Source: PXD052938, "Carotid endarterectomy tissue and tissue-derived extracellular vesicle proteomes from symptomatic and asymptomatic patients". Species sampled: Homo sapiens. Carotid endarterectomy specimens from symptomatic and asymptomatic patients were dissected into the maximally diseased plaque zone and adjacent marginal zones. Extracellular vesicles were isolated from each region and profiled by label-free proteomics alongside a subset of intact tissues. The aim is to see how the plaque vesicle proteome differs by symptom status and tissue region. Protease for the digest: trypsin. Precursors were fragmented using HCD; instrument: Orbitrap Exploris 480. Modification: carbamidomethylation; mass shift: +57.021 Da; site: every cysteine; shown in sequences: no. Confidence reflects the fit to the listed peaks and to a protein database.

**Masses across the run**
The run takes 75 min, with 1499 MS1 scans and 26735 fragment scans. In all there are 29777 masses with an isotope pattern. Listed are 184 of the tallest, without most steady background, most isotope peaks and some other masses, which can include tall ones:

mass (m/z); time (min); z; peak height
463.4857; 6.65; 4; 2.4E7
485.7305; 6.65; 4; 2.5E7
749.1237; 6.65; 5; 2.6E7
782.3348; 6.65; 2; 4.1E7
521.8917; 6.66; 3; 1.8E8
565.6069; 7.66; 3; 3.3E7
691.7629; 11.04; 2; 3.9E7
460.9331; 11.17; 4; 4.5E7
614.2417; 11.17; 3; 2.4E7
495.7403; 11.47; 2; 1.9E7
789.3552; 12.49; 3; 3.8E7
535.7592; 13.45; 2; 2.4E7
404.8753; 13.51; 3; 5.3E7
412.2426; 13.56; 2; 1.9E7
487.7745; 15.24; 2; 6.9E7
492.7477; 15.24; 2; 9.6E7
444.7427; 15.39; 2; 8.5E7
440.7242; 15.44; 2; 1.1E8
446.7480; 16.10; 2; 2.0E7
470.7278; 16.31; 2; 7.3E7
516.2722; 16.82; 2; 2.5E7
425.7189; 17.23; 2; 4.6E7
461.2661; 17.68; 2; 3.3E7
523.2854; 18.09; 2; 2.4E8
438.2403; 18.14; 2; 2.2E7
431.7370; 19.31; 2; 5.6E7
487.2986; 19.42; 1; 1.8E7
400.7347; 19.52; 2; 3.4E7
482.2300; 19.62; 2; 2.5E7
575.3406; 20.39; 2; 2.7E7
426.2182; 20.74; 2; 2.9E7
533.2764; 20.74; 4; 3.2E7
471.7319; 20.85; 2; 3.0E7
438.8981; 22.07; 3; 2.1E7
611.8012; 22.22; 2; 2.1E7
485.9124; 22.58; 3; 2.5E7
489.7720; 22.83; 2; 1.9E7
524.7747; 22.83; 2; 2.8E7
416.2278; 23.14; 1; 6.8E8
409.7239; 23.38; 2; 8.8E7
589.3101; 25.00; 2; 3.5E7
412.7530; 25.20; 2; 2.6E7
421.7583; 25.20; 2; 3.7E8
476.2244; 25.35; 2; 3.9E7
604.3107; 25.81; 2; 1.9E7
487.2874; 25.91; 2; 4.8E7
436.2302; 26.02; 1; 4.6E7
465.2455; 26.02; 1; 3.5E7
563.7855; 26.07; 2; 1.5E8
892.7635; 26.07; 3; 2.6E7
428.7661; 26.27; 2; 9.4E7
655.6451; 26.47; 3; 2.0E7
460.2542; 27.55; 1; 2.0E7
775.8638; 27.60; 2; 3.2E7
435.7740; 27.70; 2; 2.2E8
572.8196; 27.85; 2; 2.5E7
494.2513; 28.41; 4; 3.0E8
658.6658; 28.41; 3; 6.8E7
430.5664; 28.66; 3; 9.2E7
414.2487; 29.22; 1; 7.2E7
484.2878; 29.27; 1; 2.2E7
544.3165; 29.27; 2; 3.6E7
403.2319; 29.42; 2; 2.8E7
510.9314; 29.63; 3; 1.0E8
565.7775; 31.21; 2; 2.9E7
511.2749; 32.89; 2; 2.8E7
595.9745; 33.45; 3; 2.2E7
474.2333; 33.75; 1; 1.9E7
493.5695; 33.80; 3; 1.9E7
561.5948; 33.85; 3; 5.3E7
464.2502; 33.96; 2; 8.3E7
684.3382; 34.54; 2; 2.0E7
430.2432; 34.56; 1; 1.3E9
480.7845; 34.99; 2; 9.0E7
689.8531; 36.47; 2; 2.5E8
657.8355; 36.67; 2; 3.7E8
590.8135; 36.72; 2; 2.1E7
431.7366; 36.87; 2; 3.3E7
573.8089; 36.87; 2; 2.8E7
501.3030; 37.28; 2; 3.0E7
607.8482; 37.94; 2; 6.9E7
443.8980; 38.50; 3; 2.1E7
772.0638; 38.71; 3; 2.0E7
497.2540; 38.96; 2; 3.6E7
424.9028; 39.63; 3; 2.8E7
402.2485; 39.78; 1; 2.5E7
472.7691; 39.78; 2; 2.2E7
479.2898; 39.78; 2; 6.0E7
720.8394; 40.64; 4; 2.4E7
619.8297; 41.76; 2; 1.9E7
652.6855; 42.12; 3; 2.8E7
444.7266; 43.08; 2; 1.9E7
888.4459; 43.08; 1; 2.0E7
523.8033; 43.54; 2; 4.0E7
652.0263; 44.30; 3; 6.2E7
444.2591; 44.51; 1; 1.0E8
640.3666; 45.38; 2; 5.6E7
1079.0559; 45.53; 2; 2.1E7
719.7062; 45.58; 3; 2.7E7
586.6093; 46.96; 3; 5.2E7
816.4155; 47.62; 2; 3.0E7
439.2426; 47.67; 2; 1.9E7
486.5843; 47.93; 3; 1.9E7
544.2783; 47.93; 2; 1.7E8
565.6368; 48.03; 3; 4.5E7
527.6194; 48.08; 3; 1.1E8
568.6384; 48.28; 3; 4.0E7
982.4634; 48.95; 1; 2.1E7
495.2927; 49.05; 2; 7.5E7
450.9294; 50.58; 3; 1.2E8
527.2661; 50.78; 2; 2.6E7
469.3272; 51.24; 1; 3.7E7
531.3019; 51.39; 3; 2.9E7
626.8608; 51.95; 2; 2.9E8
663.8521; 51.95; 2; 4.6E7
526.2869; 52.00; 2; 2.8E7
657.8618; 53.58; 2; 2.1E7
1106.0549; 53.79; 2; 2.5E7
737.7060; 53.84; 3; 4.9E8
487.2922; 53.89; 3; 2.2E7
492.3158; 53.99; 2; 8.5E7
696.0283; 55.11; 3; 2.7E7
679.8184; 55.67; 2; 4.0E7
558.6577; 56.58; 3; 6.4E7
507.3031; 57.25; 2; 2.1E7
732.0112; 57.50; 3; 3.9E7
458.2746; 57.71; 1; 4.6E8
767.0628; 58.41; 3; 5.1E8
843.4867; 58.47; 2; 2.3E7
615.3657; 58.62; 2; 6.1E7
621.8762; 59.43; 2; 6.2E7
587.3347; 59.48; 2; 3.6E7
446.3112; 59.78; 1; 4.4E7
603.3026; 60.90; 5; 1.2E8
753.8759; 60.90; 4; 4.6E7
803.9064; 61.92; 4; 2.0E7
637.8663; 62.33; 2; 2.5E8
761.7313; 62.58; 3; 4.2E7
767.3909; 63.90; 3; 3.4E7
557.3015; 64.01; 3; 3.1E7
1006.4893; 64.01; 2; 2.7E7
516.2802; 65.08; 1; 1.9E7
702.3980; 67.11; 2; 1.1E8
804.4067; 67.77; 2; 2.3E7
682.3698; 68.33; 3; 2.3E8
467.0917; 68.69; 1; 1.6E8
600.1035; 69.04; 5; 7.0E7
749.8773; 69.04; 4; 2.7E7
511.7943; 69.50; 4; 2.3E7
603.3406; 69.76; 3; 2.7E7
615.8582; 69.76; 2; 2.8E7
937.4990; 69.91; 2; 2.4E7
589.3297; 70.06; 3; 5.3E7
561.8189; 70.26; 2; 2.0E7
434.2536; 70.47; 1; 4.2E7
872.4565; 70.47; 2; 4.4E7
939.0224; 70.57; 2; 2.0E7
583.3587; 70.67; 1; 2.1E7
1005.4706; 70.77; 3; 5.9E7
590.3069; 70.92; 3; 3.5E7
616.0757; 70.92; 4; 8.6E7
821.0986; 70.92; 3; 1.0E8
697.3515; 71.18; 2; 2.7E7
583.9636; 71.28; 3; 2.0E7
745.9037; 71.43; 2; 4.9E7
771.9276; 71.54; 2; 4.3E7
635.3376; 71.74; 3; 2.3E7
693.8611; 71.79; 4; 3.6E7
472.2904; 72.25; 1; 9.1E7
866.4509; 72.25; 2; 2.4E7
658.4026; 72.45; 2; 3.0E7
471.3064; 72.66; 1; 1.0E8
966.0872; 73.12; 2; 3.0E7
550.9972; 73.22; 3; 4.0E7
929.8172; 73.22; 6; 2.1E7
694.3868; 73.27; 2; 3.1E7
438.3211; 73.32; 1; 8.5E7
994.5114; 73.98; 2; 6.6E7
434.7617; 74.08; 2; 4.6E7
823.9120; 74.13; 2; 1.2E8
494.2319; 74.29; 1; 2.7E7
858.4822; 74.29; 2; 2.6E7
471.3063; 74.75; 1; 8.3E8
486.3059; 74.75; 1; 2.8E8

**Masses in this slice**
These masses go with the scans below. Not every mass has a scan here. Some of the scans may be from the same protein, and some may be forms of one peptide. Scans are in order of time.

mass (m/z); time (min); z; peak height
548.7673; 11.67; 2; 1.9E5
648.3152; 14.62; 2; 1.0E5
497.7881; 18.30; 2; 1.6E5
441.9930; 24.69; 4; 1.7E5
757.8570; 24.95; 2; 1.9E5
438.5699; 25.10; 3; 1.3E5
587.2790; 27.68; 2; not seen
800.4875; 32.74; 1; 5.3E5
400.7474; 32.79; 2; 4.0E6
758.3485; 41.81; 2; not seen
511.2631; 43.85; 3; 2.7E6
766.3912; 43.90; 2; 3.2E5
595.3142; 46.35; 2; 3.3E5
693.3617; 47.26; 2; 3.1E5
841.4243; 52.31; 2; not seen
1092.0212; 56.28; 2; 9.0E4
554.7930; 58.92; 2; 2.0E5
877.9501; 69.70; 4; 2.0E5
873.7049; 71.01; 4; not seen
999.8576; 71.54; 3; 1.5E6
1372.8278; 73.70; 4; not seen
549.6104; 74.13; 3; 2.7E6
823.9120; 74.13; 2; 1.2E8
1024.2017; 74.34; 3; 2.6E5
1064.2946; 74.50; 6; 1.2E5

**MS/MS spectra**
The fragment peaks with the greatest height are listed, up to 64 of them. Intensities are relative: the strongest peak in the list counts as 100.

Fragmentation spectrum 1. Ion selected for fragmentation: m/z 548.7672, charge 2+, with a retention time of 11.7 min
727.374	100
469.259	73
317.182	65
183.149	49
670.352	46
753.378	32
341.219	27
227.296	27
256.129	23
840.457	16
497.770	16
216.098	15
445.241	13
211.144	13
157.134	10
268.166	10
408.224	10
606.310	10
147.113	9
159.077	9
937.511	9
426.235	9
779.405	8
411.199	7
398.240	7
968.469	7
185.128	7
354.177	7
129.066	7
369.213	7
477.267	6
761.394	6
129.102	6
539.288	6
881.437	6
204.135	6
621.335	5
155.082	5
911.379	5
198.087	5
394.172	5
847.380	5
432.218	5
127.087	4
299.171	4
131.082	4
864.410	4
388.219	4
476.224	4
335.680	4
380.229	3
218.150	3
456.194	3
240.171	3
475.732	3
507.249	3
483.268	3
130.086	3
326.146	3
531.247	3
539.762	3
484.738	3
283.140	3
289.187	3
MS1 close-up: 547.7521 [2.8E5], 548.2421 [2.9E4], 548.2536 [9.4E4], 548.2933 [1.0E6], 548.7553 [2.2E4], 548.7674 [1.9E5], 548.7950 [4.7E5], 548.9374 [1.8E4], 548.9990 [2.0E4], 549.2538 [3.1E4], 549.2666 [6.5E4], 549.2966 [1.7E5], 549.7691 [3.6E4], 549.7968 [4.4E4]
Plausible peptides:
#1 GASQFETSAAK, probability 0.99
Peaks accounted for: y(1) 147.113, y(2) 218.150, y(3) 289.187, y(5) 477.267, y(6) 606.310, y(7) 753.378, y(8) 881.437, y(9) 968.469, y(9)^2 484.738, b(2) 129.066, b(3) 216.098, y(1)-H2O 129.102, y(1)-NH3 130.086, y(8)-NH3 864.410, y(8)-H2O^2 432.218, y(9)-H2O^2 475.732, y(9)-NH3^2 476.224, b(3)-H2O 198.087, b(4)-H2O 326.146, parent-H2O^2 539.762

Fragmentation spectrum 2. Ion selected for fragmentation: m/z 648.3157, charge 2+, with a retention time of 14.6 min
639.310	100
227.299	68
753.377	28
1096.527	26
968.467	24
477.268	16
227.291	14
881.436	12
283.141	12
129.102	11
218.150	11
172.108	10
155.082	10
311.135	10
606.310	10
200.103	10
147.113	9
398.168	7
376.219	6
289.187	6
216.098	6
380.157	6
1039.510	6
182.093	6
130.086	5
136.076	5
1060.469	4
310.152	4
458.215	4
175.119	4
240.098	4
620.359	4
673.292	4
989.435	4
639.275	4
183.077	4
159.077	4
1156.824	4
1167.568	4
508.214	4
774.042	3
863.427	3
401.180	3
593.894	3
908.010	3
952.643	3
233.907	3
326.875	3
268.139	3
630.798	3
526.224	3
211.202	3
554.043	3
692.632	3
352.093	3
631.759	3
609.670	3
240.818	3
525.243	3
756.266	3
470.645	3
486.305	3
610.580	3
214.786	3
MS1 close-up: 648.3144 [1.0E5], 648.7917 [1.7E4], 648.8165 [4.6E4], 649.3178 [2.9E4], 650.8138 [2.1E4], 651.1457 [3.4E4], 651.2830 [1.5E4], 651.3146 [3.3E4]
Relative to scan 1, the neutral mass is about 199.10 Da heavier. The peaks in common include that scan's y(1), y(2), y(3), y(5), y(6), y(7), y(8) and y(9).
Plausible peptides:
#1 QAGASQFETSAAK, probability 0.99
Peaks accounted for: y(1) 147.113, y(2) 218.150, y(3) 289.187, y(4) 376.219, y(5) 477.268, y(6) 606.310, y(7) 753.377, y(8) 881.436, y(9) 968.467, y(10) 1039.510, y(11) 1096.527, y(12) 1167.568, b(2) 200.103, y(1)-H2O 129.102, y(1)-NH3 130.086, y(8)-H2O 863.427, b(2)-H2O 182.093, b(2)-NH3 183.077, b(3)-NH3 240.098, b(4)-H2O 310.152, b(4)-NH3 311.135, b(5)-NH3 398.168, b(6)-H2O 525.243, b(6)-NH3 526.224, b(7)-NH3 673.292, b(10)-H2O 989.435, b(11)-H2O 1060.469, a(2) 172.108, parent-H2O^2 639.310, AS internal 159.077, SQ internal 216.098

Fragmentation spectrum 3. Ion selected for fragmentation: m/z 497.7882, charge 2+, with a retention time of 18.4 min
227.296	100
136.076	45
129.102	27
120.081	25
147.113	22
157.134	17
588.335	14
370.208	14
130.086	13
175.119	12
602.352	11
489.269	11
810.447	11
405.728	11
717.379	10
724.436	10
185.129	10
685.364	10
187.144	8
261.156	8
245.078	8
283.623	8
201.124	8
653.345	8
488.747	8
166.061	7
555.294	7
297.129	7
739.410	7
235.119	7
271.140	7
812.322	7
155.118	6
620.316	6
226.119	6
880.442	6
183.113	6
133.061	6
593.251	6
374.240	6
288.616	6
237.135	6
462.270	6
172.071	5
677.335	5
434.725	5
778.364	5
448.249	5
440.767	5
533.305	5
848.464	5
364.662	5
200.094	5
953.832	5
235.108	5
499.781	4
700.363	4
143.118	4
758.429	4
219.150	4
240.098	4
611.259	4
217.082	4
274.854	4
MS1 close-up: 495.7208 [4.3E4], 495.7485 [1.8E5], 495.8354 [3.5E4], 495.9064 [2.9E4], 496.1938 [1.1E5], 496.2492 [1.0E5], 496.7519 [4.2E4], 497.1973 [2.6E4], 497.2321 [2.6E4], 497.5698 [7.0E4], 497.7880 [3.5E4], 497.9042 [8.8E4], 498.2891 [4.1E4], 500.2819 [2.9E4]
Plausible peptides:
#1 NGVVHLIDK, probability 0.98
Peaks accounted for: y(1) 147.113, y(6) 724.436, y(8)^2 440.767, b(2) 172.071, b(3) 271.140, b(4) 370.208, b(8) 848.464, y(1)-H2O 129.102, y(1)-NH3 130.086

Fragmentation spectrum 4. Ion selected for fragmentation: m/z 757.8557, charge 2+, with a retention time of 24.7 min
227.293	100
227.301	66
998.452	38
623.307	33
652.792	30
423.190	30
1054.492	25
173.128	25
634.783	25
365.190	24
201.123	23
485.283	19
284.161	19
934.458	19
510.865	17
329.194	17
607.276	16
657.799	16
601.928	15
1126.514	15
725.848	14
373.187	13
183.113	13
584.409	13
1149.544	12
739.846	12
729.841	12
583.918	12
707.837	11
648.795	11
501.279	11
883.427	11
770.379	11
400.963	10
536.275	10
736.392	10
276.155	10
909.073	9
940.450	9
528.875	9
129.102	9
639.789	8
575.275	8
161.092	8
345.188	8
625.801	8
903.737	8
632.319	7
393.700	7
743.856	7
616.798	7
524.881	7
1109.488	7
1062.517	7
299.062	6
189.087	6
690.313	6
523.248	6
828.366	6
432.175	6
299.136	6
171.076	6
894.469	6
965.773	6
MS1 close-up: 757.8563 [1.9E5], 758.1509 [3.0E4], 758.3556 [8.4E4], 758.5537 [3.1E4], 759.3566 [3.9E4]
Plausible peptides:
#1 VTTSQDM[Oxidation]LSIM[Oxidation]EK, probability 0.99
Peaks accounted for: y(2) 276.155, y(3) 423.190, y(4) 536.275, y(5) 623.307, y(6) 736.392, y(7) 883.427, y(8) 998.452, y(9) 1126.514, y(10)^2 607.276, y(11)^2 657.799, b(2) 201.123, y(1)-H2O 129.102, y(8)-CH4SO 934.458, y(9)-CH4SO 1062.517, y(9)-NH3 1109.488, y(10)-CH4SO 1149.544, y(10)-CH4SO^2 575.275, y(11)-CH4SO^2 625.801, y(11)-H2O^2 648.795, b(2)-H2O 183.113, b(3)-H2O 284.161, a(2) 173.128, TSQD internal 432.175

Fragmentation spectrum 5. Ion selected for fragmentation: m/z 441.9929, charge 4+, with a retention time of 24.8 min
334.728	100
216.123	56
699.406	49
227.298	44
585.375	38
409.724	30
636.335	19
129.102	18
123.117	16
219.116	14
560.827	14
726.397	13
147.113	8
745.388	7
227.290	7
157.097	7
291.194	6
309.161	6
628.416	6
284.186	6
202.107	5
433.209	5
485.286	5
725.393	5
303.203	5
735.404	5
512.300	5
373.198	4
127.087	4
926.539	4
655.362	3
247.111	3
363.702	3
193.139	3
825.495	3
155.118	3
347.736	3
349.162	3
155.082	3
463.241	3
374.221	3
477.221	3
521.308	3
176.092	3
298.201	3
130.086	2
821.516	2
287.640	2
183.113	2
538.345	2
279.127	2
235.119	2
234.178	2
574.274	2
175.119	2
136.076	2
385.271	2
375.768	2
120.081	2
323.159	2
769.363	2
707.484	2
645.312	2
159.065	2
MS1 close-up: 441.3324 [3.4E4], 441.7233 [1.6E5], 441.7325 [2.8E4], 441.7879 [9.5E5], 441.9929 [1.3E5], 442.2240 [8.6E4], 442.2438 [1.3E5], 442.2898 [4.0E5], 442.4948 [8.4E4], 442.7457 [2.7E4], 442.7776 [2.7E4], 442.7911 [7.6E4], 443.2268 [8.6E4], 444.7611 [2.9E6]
Plausible peptides:
#1 GAPHNPAPPTSTVIHIR, probability 0.90
Peaks accounted for: y(1) 175.119, y(4) 538.345, y(7) 825.495, y(8) 926.539, y(9)^2 512.300, y(10)^2 560.827, y(10)^3 374.221, b(5) 477.221, b(6) 574.274, b(6)^2 287.640, b(7) 645.312, b(7)^2 323.159, b(6)-NH3^2 279.127

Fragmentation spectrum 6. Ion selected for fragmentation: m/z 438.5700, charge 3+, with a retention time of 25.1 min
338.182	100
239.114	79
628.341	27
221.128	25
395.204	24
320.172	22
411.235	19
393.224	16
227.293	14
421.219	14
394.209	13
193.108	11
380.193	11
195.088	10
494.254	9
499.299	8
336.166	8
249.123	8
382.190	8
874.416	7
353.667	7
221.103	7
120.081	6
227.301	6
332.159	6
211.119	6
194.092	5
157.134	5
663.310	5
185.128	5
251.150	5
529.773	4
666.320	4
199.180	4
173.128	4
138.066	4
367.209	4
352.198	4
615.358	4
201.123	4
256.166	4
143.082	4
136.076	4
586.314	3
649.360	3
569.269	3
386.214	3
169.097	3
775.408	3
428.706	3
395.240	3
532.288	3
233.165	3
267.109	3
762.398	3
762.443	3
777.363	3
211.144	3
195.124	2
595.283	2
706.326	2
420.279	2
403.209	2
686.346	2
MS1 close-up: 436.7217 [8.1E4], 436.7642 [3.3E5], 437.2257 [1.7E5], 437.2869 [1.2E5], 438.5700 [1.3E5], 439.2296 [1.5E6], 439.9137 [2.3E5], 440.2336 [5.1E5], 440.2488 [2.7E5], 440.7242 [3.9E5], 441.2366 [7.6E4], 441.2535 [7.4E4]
Plausible peptides:
#1 AALALPAHSYSGR, probability 0.90
Peaks accounted for: y(5) 569.269, y(6) 706.326, y(6)^2 353.667, y(7) 777.363, y(8) 874.416, y(9)^2 494.254, y(10)^2 529.773, y(11)^2 586.314, b(2) 143.082, b(3) 256.166, y(8)-H2O^2 428.706, immonium Y 136.076

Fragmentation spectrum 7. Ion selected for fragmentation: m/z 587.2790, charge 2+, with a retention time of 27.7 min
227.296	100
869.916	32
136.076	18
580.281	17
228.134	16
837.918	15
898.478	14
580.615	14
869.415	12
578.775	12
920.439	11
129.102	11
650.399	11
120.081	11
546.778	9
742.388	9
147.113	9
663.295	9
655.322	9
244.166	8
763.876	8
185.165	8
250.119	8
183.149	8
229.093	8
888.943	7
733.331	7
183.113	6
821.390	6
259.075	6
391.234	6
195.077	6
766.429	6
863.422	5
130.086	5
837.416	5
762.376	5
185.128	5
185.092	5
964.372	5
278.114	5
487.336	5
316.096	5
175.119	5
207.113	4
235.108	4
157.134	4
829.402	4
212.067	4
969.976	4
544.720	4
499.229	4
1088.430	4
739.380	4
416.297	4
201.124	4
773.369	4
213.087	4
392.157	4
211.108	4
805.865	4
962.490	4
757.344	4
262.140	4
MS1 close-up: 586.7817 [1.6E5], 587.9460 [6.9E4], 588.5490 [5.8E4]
Plausible peptides: no confident match

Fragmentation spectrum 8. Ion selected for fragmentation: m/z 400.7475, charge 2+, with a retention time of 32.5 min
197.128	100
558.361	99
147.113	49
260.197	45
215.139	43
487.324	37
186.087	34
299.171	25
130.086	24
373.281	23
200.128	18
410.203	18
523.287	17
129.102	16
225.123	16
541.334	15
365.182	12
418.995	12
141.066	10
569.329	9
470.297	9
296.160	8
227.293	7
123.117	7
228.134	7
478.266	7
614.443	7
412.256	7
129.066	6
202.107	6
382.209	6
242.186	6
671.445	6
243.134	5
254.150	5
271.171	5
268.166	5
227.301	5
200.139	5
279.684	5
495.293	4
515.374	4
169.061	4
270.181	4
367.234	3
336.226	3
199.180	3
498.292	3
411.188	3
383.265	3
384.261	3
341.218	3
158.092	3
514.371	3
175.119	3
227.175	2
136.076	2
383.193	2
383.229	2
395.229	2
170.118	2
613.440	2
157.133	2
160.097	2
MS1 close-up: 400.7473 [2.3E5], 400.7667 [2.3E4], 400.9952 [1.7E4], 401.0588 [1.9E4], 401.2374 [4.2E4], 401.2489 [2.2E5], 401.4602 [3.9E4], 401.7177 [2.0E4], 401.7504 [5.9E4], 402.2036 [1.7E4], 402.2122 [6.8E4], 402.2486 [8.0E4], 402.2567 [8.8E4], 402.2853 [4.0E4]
Plausible peptides:
#1 ELANILK, probability 0.99
Peaks accounted for: y(1) 147.113, y(2) 260.197, y(3) 373.281, y(4) 487.324, y(5) 558.361, y(5)^2 279.684, y(6) 671.445, y(6)^2 336.226, b(2) 243.134, y(1)-H2O 129.102, y(1)-NH3 130.086, y(2)-H2O 242.186, y(4)-NH3 470.297, y(5)-NH3 541.334, y(5)-NH3^2 271.171, b(2)-H2O 225.123, b(3)-H2O 296.160, b(4)-H2O 410.203, b(4)-NH3 411.188, b(5)-H2O 523.287, a(2) 215.139, AN-CO internal 158.092, AN internal 186.087, IL-CO internal 199.180, NI-CO internal 200.139, IL internal 227.175, NI internal 228.134, LAN internal 299.171, NIL internal 341.218, LANI internal 412.256

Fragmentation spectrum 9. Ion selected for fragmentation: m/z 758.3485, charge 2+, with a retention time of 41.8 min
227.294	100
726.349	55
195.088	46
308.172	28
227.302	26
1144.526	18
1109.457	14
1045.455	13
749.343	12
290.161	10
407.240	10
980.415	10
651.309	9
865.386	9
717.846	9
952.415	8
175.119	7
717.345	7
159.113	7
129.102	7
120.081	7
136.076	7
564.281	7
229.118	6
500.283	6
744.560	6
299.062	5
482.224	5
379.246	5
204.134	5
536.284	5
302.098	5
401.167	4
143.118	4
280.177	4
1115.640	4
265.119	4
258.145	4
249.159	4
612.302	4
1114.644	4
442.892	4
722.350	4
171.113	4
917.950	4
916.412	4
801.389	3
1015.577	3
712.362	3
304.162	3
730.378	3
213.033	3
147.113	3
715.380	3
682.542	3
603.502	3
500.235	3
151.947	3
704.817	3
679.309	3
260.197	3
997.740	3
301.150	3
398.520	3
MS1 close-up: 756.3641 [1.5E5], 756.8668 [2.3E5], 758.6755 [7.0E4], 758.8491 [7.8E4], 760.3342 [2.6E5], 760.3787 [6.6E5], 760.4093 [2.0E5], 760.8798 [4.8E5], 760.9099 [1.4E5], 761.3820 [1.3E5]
Plausible peptides:
#1 HGIVEDWDLM[Oxidation]ER, probability 0.99
Peaks accounted for: y(1) 175.119, y(2) 304.162, y(4) 564.281, y(5) 679.309, y(6) 865.386, y(7) 980.415, y(8) 1109.457, b(2) 195.088, b(3) 308.172, b(4) 407.240, b(5) 536.284, b(6) 651.309, b(8) 952.415, y(4)-CH4SO 500.283, y(6)-CH4SO 801.389, y(7)-CH4SO 916.412, y(8)-CH4SO 1045.455, y(9)-CH4SO 1144.526, b(3)-H2O 290.161, a(3) 280.177, a(4) 379.246, parent-CH4SO^2 726.349, parent-H2O^2 749.343

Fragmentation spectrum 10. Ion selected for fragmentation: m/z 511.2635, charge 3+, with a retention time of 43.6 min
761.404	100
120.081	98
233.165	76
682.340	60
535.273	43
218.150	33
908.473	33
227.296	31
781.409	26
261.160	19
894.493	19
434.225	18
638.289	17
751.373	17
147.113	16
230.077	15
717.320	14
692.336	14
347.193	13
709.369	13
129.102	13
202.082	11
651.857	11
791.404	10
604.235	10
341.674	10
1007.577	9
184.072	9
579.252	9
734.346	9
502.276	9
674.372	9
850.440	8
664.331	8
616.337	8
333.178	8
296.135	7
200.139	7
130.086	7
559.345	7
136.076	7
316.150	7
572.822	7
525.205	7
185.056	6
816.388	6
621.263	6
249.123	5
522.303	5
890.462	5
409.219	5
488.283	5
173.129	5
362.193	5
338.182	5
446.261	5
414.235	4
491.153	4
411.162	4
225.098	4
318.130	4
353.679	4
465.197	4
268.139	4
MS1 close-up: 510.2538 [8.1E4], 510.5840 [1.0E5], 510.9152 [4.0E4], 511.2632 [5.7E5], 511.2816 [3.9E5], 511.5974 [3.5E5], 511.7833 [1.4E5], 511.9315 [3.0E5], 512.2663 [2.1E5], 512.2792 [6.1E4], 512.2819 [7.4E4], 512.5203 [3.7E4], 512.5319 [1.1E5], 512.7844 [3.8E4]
Plausible peptides:
#1 NDASHLLVFTTDAK, probability 0.99
Peaks accounted for: y(1) 147.113, y(2) 218.150, y(3) 333.178, y(4) 434.225, y(5) 535.273, y(5)^2 268.139, y(6) 682.340, y(6)^2 341.674, y(7) 781.409, y(8) 894.493, y(9) 1007.577, y(10)^2 572.822, y(11)^2 616.337, y(12)^2 651.857, y(13)^2 709.369, b(2) 230.077, b(5) 525.205, b(6) 638.289, b(7) 751.373, b(8) 850.440, y(1)-H2O 129.102, y(1)-NH3 130.086, y(2)-H2O 200.139, y(3)-NH3 316.150, y(6)-H2O 664.331, b(6)-NH3 621.263, b(7)-NH3 734.346, a(2) 202.082, SH internal 225.098, FT internal 249.123, ASH internal 296.135, TTD internal 318.130, SHL internal 338.182, ASHL internal 409.219, DASH internal 411.162, FTTD internal 465.197, immonium F 120.081

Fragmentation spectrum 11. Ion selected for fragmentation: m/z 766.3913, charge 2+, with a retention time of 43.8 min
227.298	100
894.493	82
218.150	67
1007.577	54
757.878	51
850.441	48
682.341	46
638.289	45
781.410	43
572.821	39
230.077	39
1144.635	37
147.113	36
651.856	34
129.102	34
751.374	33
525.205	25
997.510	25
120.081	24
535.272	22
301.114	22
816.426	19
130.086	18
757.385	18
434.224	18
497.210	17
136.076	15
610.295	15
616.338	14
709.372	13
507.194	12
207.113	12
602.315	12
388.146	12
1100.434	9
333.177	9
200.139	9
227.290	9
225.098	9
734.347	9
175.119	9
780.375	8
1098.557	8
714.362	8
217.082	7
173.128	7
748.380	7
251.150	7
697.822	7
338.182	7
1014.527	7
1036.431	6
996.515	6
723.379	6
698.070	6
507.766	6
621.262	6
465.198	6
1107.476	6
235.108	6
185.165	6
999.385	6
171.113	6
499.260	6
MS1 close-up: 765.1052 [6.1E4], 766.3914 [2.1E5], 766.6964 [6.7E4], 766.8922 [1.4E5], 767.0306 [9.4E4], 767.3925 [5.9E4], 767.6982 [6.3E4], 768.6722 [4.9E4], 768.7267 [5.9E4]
Same neutral mass as scan 10, at another charge and at about the same time. Shared peaks include that scan's y(6), y(7), y(8), y(9), y(10)^2, y(11)^2, y(12)^2 and y(13)^2.
Plausible peptides:
#1 NDASHLLVFTTDAK, probability 0.99
Peaks accounted for: y(1) 147.113, y(2) 218.150, y(3) 333.177, y(4) 434.224, y(5) 535.272, y(6) 682.341, y(7) 781.410, y(8) 894.493, y(9) 1007.577, y(10) 1144.635, y(10)^2 572.821, y(11)^2 616.338, y(12)^2 651.856, y(13)^2 709.372, b(2) 230.077, b(3) 301.114, b(4) 388.146, b(5) 525.205, b(6) 638.289, b(7) 751.374, b(8) 850.441, b(9) 997.510, b(9)^2 499.260, b(10) 1098.557, y(1)-H2O 129.102, y(1)-NH3 130.086, y(2)-H2O 200.139, b(5)-H2O 507.194, b(6)-NH3 621.262, b(7)-NH3 734.347, a(5) 497.210, a(6) 610.295, a(7) 723.379, parent-H2O^2 757.385, parent-NH3^2 757.878, TD internal 217.082, SH internal 225.098, HL internal 251.150, SHL internal 338.182, FTTD internal 465.198, immonium F 120.081

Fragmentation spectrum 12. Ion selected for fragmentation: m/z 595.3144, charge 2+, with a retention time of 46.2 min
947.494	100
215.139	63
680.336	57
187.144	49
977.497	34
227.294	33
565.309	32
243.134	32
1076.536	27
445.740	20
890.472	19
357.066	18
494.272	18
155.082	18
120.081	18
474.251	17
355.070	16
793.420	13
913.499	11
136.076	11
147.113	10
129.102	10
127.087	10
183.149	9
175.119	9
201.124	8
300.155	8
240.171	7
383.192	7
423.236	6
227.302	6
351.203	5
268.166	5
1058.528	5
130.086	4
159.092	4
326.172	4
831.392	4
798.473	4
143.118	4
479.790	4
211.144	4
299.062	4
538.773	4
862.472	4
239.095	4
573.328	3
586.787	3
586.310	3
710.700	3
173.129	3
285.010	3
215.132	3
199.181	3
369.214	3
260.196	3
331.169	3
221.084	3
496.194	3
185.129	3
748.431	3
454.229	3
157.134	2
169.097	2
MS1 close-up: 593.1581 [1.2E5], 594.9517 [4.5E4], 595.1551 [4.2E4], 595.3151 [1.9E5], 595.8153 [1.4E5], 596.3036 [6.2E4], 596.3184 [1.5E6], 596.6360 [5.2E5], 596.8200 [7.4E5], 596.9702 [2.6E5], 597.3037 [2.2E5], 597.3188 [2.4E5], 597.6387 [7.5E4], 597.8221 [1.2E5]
Plausible peptides:
#1 IEGPIDAAFTR, probability 0.99
Peaks accounted for: y(1) 175.119, y(3) 423.236, y(4) 494.272, y(5) 565.309, y(6) 680.336, y(7) 793.420, y(8) 890.472, y(8)^2 445.740, y(9) 947.494, y(9)^2 474.251, y(10) 1076.536, y(10)^2 538.773, b(2) 243.134, b(3) 300.155, y(10)-H2O 1058.528, a(2) 215.139, parent-H2O^2 586.310, GP-CO internal 127.087, GP internal 155.082, PI-CO internal 183.149, PI internal 211.144, GPI internal 268.166, PID internal 326.172, GPID internal 383.192, immonium F 120.081

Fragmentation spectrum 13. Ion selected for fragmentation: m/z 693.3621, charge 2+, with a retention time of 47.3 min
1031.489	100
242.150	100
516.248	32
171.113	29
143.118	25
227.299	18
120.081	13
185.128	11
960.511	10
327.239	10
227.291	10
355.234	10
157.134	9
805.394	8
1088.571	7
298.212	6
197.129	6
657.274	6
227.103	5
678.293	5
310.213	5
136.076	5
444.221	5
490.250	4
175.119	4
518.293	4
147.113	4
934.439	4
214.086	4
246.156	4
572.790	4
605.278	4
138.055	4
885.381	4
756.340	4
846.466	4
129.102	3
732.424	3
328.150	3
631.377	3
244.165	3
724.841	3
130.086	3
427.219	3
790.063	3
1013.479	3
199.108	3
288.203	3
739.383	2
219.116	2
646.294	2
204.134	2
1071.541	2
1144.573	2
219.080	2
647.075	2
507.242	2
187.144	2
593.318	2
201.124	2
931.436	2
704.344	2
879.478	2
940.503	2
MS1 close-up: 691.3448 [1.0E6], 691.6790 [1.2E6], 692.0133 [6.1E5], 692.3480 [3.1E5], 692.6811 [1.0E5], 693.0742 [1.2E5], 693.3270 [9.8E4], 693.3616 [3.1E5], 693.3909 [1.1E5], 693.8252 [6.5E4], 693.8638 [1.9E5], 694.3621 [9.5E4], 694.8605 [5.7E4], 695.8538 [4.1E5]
Plausible peptides:
#1 GIALPETVDDVEK, probability 0.99
Peaks accounted for: y(1) 147.113, y(4) 490.250, y(5) 605.278, y(6) 704.344, y(7) 805.394, y(8) 934.439, y(9) 1031.489, y(9)^2 516.248, y(10) 1144.573, y(10)^2 572.790, b(2) 171.113, b(3) 242.150, b(4) 355.234, y(1)-H2O 129.102, y(1)-NH3 130.086, y(9)-H2O 1013.479, y(9)-H2O^2 507.242, a(2) 143.118, a(4) 327.239, PE-CO internal 199.108, TV internal 201.124, PE internal 227.103, PET internal 328.150, PETV internal 427.219, PETVDD internal 657.274
Probably mixed in: ALLQNNTLTELR, charge 2, m/z 693.39; its peaks: y(1) 175.119, b(2) 185.128, y(2) 288.203, b(3) 298.212, y(4) 518.293, y(5) 631.377, y(6) 732.424, y(7) 846.466, y(8) 960.511, y(9) 1088.571

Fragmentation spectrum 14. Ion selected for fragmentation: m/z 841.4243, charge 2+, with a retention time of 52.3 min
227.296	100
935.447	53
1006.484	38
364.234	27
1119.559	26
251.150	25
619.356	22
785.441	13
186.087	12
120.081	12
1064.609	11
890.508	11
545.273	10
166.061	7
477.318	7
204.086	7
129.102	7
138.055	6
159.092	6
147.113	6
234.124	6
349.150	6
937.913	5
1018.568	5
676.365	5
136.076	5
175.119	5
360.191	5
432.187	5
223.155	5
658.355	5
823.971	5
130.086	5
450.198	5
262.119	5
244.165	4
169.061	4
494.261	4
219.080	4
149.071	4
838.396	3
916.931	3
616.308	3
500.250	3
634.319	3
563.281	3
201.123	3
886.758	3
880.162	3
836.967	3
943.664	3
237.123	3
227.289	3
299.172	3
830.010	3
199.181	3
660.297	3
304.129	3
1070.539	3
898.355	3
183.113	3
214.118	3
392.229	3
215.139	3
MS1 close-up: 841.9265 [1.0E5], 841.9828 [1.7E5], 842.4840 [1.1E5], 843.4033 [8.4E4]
Plausible peptides:
#1 GQYTLLAPTNEAFEK, probability 0.99
Peaks accounted for: y(1) 147.113, y(4) 494.261, y(7) 838.396, y(8) 935.447, y(9) 1006.484, y(10) 1119.559, b(2) 186.087, b(3) 349.150, b(4) 450.198, b(5) 563.281, b(6) 676.365, y(1)-H2O 129.102, y(1)-NH3 130.086, b(2)-NH3 169.061, b(4)-H2O 432.187, b(5)-H2O 545.273, b(6)-H2O 658.355, PTNEAF internal 660.297, immonium F 120.081, immonium Y 136.076

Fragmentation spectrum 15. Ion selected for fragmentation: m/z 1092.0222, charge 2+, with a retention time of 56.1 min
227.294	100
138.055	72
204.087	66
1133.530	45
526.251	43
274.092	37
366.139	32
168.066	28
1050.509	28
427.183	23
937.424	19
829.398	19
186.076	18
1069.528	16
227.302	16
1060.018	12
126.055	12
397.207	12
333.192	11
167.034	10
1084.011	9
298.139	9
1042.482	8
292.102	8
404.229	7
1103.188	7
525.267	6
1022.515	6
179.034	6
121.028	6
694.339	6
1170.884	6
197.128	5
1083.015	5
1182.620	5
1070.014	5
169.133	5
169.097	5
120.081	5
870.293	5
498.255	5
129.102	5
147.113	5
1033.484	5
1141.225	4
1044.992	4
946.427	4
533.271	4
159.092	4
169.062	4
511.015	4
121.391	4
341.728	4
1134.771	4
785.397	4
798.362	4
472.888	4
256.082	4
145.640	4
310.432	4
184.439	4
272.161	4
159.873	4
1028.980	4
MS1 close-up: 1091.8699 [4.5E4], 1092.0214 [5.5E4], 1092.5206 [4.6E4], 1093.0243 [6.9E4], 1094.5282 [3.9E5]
Plausible peptides:
#1 VPAEEPANELPM[Oxidation]NEIEAWK, probability 0.99
Peaks accounted for: y(1) 147.113, y(2) 333.192, y(3) 404.229, y(4) 533.271, y(9) 1133.530, y(14)^2 829.398, y(18)^2 1042.482, b(2) 197.128, b(4) 397.207, b(5) 526.251, b(7) 694.339, b(9) 937.424, b(10) 1050.509, y(1)-H2O 129.102, y(9)-CH4SO 1069.528, y(10)-CH4SO 1182.620, b(10)-NH3 1033.484, a(2) 169.133, a(5) 498.255, a(10) 1022.515, parent-CH4SO^2 1060.018, parent-H2O^2 1083.015, PAE internal 298.139, PAEE internal 427.183, PANEL internal 525.267, immonium W 159.092

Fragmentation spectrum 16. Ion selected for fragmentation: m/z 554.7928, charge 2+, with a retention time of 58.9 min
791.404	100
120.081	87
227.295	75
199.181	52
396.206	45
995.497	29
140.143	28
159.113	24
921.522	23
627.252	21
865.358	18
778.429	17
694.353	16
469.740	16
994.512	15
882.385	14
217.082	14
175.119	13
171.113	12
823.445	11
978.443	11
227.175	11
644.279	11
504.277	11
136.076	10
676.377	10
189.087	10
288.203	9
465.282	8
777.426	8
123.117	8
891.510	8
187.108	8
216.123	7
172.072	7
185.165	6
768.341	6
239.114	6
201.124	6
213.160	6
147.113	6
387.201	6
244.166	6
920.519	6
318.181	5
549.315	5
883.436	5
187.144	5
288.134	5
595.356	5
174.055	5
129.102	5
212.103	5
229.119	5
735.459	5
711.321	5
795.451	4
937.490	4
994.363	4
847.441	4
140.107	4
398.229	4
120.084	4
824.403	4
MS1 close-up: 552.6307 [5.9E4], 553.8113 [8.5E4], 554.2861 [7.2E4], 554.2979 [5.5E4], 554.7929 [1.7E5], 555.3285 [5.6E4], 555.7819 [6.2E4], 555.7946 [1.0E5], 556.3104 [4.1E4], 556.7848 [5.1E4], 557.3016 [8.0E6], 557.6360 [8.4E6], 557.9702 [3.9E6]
Plausible peptides:
#1 GLFPERDFK, probability 0.90
Peaks accounted for: y(1) 147.113, y(5) 694.353, y(6) 791.404, y(6)^2 396.206, y(7)^2 469.740, b(2) 171.113, b(3) 318.181, y(1)-H2O 129.102, y(6)-H2O^2 387.201, immonium F 120.081

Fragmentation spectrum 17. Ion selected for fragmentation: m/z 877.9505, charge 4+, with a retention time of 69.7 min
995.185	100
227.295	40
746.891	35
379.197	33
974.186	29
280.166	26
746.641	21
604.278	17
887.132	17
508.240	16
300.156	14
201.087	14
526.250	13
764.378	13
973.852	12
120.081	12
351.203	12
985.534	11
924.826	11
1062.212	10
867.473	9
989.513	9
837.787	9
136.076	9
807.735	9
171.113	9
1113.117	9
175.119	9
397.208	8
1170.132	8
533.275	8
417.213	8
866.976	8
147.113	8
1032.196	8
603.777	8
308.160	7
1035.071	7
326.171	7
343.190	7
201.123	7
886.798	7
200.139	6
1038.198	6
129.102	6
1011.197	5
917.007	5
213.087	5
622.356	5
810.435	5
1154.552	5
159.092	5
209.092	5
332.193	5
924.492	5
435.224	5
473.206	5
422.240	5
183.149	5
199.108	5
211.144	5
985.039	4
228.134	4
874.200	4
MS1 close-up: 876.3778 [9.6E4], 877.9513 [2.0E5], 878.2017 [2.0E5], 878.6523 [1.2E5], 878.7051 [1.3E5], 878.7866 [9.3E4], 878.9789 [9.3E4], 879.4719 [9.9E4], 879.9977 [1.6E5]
Plausible peptides:
#1 EPVAEPDIM[Oxidation]ATNGVVHVITNVLQPPAN[Deamidated]RPQER, probability 0.60
#2 EPVAEP[Oxidation]DIMATNGVVHVITNVLQPPAN[Deamidated]RPQER, probability 0.15
The doubt is over which residue is modified.
Fragments explained for the leading candidate: y(1) 175.119, y(5)^2 343.190, y(9)^2 533.275, y(15)^2 867.473, y(16)^2 917.007, y(17)^2 985.534, y(18)^2 1035.071, y(20)^2 1113.117, y(21)^2 1170.132, y(23)^3 837.787, y(24)^3 886.798, y(25)^3 924.492, y(27)^3 995.185, y(28)^3 1038.198, b(3) 326.171, b(4) 397.208, b(5) 526.250, b(2)-H2O 209.092, b(3)-H2O 308.160, b(4)-H2O 379.197, b(5)-H2O 508.240, a(2) 199.108, VAE internal 300.156, PDIM[Oxidation] internal 473.206, y(24)^3 M+1 887.132, y(25)^3 M+1 924.826

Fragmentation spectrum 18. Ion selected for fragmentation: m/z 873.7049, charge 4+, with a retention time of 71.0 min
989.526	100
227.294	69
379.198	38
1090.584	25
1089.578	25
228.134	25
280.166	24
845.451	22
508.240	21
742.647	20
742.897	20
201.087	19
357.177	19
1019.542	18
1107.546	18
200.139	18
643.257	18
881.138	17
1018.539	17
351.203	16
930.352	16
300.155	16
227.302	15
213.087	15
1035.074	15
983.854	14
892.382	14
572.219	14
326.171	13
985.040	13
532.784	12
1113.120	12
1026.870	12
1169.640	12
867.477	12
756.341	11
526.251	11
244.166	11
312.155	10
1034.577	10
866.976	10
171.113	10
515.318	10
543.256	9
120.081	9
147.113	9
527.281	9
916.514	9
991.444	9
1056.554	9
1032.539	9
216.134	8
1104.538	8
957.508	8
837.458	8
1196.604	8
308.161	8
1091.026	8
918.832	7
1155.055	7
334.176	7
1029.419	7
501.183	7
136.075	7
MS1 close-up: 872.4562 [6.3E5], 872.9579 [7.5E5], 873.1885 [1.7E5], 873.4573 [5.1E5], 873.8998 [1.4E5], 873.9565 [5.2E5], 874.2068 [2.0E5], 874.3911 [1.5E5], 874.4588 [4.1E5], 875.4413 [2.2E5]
Plausible peptides:
#1 EPVAEPDIMATNGVVHVITNVLQPPANRPQER, probability 0.90
Peaks accounted for: y(9)^2 532.784, y(15)^2 866.976, y(16)^2 916.514, y(17)^2 985.040, y(18)^2 1034.577, y(21)^2 1169.640, y(23)^3 837.458, y(24)^3 881.138, y(25)^3 918.832, y(27)^3 989.526, y(28)^3 1032.539, b(3) 326.171, b(5) 526.251, b(3)-H2O 308.161, b(4)-H2O 379.198, b(5)-H2O 508.240, VAE internal 300.155, y(15)^2 M+1 867.477, y(18)^2 M+1 1035.074

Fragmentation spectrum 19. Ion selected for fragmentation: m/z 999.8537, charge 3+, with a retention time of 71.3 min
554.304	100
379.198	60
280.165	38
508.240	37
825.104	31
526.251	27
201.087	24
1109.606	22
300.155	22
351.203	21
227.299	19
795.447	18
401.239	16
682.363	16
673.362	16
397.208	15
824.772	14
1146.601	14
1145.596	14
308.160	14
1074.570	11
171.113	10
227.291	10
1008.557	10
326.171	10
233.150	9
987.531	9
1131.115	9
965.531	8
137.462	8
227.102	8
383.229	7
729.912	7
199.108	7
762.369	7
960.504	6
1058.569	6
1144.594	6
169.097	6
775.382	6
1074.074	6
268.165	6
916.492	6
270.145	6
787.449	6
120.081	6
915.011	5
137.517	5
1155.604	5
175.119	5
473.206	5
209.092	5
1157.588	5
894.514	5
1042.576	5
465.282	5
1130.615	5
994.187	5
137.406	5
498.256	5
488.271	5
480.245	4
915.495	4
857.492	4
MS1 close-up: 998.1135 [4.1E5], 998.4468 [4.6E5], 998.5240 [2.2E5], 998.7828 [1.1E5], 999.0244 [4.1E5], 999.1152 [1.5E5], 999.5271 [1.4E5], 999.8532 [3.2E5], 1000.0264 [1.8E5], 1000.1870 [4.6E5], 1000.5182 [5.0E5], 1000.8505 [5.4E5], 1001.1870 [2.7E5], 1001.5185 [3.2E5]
Plausible peptides:
#1 EPVAEPDIM[Oxidation]ATNGVVHVITNVLQPPANR, probability 0.99
Peaks accounted for: y(1) 175.119, y(5) 554.304, y(6) 682.363, y(7) 795.447, y(8) 894.514, y(9) 1008.557, y(10) 1109.606, y(13)^2 729.912, y(16)^2 857.492, y(20)^2 1074.074, y(21)^2 1130.615, b(2) 227.102, b(3) 326.171, b(4) 397.208, b(5) 526.251, b(2)-H2O 209.092, b(3)-H2O 308.160, b(4)-H2O 379.198, b(5)-H2O 508.240, a(2) 199.108, a(5) 498.256, parent-NH3^3 994.187, PA internal 169.097, VA internal 171.113, AE internal 201.087, PVA internal 268.165, VAE internal 300.155, PDIM[Oxidation] internal 473.206, y(20)^2 M+1 1074.570, y(21)^2 M+1 1131.115

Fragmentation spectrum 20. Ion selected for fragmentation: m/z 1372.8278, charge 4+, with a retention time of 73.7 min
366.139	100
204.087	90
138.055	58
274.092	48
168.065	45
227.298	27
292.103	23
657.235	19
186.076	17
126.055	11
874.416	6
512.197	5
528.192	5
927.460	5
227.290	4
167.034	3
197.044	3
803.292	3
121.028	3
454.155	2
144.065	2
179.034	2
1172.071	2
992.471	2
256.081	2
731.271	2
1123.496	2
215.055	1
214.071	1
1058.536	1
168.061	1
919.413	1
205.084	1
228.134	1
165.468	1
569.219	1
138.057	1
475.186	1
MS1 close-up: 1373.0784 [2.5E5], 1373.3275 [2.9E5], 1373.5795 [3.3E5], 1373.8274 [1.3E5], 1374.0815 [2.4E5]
Plausible peptides: not identified

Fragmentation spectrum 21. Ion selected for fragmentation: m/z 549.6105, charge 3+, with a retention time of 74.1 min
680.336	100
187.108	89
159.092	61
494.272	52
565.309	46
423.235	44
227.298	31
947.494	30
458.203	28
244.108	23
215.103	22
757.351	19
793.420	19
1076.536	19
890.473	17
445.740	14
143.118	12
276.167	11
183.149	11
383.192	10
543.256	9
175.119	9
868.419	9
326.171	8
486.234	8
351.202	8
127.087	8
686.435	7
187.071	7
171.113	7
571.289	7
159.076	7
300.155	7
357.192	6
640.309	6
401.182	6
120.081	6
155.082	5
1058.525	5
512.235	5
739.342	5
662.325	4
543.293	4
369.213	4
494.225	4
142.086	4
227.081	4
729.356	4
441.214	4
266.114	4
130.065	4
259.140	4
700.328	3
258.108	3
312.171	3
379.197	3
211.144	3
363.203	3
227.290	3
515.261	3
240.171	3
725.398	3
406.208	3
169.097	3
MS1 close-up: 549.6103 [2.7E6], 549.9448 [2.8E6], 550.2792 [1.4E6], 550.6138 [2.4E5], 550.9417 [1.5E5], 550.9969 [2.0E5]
Against scan 12, the neutral mass is about 457.20 Da heavier. Shared peaks include that scan's y(4), y(5), y(6), y(7), y(8), y(8)^2, y(9) and y(10). Moved by the same mass: that scan's b(2) to 700.328 (b(6) here), b(3) to 757.351 (b(7) here).
Plausible peptides:
#1 DVWGIEGPIDAAFTR, probability 0.99
Peaks accounted for: y(1) 175.119, y(2) 276.167, y(3) 423.235, y(4) 494.272, y(5) 565.309, y(6) 680.336, y(7) 793.420, y(8) 890.473, y(8)^2 445.740, y(9) 947.494, y(10) 1076.536, b(2) 215.103, b(3) 401.182, b(4) 458.203, b(5) 571.289, b(6) 700.328, b(7) 757.351, y(2)-NH3 259.140, y(3)-NH3 406.208, y(6)-H2O 662.325, y(10)-H2O 1058.525, b(7)-H2O 739.342, a(2) 187.108, a(5) 543.293, a(7) 729.356, GP-CO internal 127.087, GI-CO internal 143.118, GP internal 155.082, EG-CO internal 159.076, GI internal 171.113, PI-CO internal 183.149, EG internal 187.071, PI internal 211.144, WG internal 244.108, DAA internal 258.108, GIE internal 300.155, PID internal 326.171, WGI internal 357.192, GPID internal 383.192, WGIE internal 486.234, immonium F 120.081, immonium W 159.092

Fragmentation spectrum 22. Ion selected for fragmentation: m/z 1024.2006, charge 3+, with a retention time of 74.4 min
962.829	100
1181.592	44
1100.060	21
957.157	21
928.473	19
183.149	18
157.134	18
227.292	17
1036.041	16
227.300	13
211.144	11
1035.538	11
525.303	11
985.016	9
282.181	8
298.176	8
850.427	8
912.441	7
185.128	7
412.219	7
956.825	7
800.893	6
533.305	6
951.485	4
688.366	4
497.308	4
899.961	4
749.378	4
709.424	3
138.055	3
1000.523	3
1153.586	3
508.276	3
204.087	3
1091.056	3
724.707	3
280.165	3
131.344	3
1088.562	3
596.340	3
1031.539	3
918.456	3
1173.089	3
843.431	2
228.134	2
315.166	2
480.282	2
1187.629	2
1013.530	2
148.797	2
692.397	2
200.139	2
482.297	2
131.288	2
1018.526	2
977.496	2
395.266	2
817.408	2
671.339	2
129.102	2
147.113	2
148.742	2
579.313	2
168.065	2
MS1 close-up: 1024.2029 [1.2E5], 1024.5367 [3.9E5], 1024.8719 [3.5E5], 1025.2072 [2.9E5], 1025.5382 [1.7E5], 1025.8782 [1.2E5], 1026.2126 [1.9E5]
Plausible peptides:
#1 ALPLSNLYETLGVVGSTTTQLYTDRTEK, probability 0.99
Peaks accounted for: y(1) 147.113, y(4) 533.305, y(6) 749.378, y(7) 912.441, y(9) 1153.586, y(14)^2 800.893, y(15)^2 850.427, y(16)^2 899.961, y(17)^2 928.473, y(18)^2 985.016, y(19)^2 1035.538, y(20)^2 1100.060, y(21)^2 1181.592, y(26)^3 962.829, y(27)^3 1000.523, b(2) 185.128, b(3) 282.181, b(4) 395.266, b(5) 482.297, b(6) 596.340, b(7) 709.424, y(1)-H2O 129.102, y(20)-H2O^2 1091.056, y(21)-NH3^2 1173.089, b(6)-NH3 579.313, b(7)-NH3 692.397, a(2) 157.134, parent-NH3^3 1018.526, PLS-H2O internal 280.165, PLS internal 298.176, LSN internal 315.166, PLSN internal 412.219, PLSNL internal 525.303, PLSNLY internal 688.366, y(19)^2 M+1 1036.041

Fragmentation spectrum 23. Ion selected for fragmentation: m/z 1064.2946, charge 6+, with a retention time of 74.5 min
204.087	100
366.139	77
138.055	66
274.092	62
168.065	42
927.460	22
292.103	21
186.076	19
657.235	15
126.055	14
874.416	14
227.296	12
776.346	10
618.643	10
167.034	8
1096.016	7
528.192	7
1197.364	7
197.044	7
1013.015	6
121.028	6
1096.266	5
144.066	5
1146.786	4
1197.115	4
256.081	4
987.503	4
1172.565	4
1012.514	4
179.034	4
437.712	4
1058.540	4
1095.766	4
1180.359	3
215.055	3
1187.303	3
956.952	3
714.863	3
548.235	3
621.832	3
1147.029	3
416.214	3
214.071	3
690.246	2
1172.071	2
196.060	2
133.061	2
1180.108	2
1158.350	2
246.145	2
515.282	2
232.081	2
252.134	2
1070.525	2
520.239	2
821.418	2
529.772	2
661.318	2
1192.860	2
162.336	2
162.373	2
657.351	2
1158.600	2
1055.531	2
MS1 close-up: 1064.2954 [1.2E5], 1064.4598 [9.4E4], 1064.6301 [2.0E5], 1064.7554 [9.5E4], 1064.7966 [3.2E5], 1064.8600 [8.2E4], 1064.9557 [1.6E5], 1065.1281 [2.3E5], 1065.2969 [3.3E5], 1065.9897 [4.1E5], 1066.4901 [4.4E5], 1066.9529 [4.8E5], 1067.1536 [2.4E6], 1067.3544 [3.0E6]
Plausible peptides: unassigned

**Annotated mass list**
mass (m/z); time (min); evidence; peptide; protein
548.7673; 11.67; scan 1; GASQFETSAAK; VAMP3 (or a close relative)
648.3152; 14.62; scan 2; QAGASQFETSAAK; VAMP3 (or a close relative)
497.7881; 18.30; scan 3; NGVVHLIDK; TGFBI
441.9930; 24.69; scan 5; GAPHNPAPPTSTVIHIR; IFITM3
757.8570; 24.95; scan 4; VTTSQDM[Oxidation]LSIM[Oxidation]EK; SERPING1
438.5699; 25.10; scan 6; AALALPAHSYSGR; VTN
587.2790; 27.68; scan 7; unassigned; -
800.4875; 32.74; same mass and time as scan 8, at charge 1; ELANILK; TGFBI (or a close relative)
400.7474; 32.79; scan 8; ELANILK; TGFBI (or a close relative)
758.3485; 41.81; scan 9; HGIVEDWDLM[Oxidation]ER; ACTR3
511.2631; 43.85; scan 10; NDASHLLVFTTDAK; ITGB3
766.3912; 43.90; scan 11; NDASHLLVFTTDAK; ITGB3
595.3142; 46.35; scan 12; IEGPIDAAFTR; VTN
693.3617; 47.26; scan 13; GIALPETVDDVEK; SLC22A3
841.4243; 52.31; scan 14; GQYTLLAPTNEAFEK; TGFBI
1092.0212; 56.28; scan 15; VPAEEPANELPM[Oxidation]NEIEAWK; PLD3
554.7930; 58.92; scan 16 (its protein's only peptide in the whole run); GLFPERDFK; WDR73 (rests on one peptide)
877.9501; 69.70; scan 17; EPVAEPDIM[Oxidation]ATNGVVHVITNVLQPPAN[Deamidated]RPQER (uncertain); TGFBI, if the peptide is right
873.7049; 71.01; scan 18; EPVAEPDIMATNGVVHVITNVLQPPANRPQER; TGFBI
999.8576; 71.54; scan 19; EPVAEPDIM[Oxidation]ATNGVVHVITNVLQPPANR; TGFBI
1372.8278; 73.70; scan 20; unassigned; -
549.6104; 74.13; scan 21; DVWGIEGPIDAAFTR; VTN
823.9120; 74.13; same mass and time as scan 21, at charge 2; DVWGIEGPIDAAFTR; VTN
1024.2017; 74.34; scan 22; ALPLSNLYETLGVVGSTTTQLYTDRTEK; TGFBI
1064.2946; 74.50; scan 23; unassigned; -

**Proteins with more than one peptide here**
- Scans 1 and 2: 2 peptides of Vesicle-associated membrane protein 3 (VAMP3, Q15836). These scans cover residues 54-66 of its 100 residues. Each could also come from a close relative.
- Scans 3, 8, 14, 18, 19 and 22: 6 peptides of Transforming growth factor-beta-induced protein ig-h3 (TGFBI, Q15582). These scans cover residues 100-127, 226-234, 273-287, 564-570 and 611-642 of its 683 residues. 1 of the peptides could also come from a close relative. Scan 17 may belong here too.
- Scans 6, 12 and 21: 3 peptides of Vitronectin (VTN, P04004). These scans cover residues 198-212 and 256-268 of its 478 residues.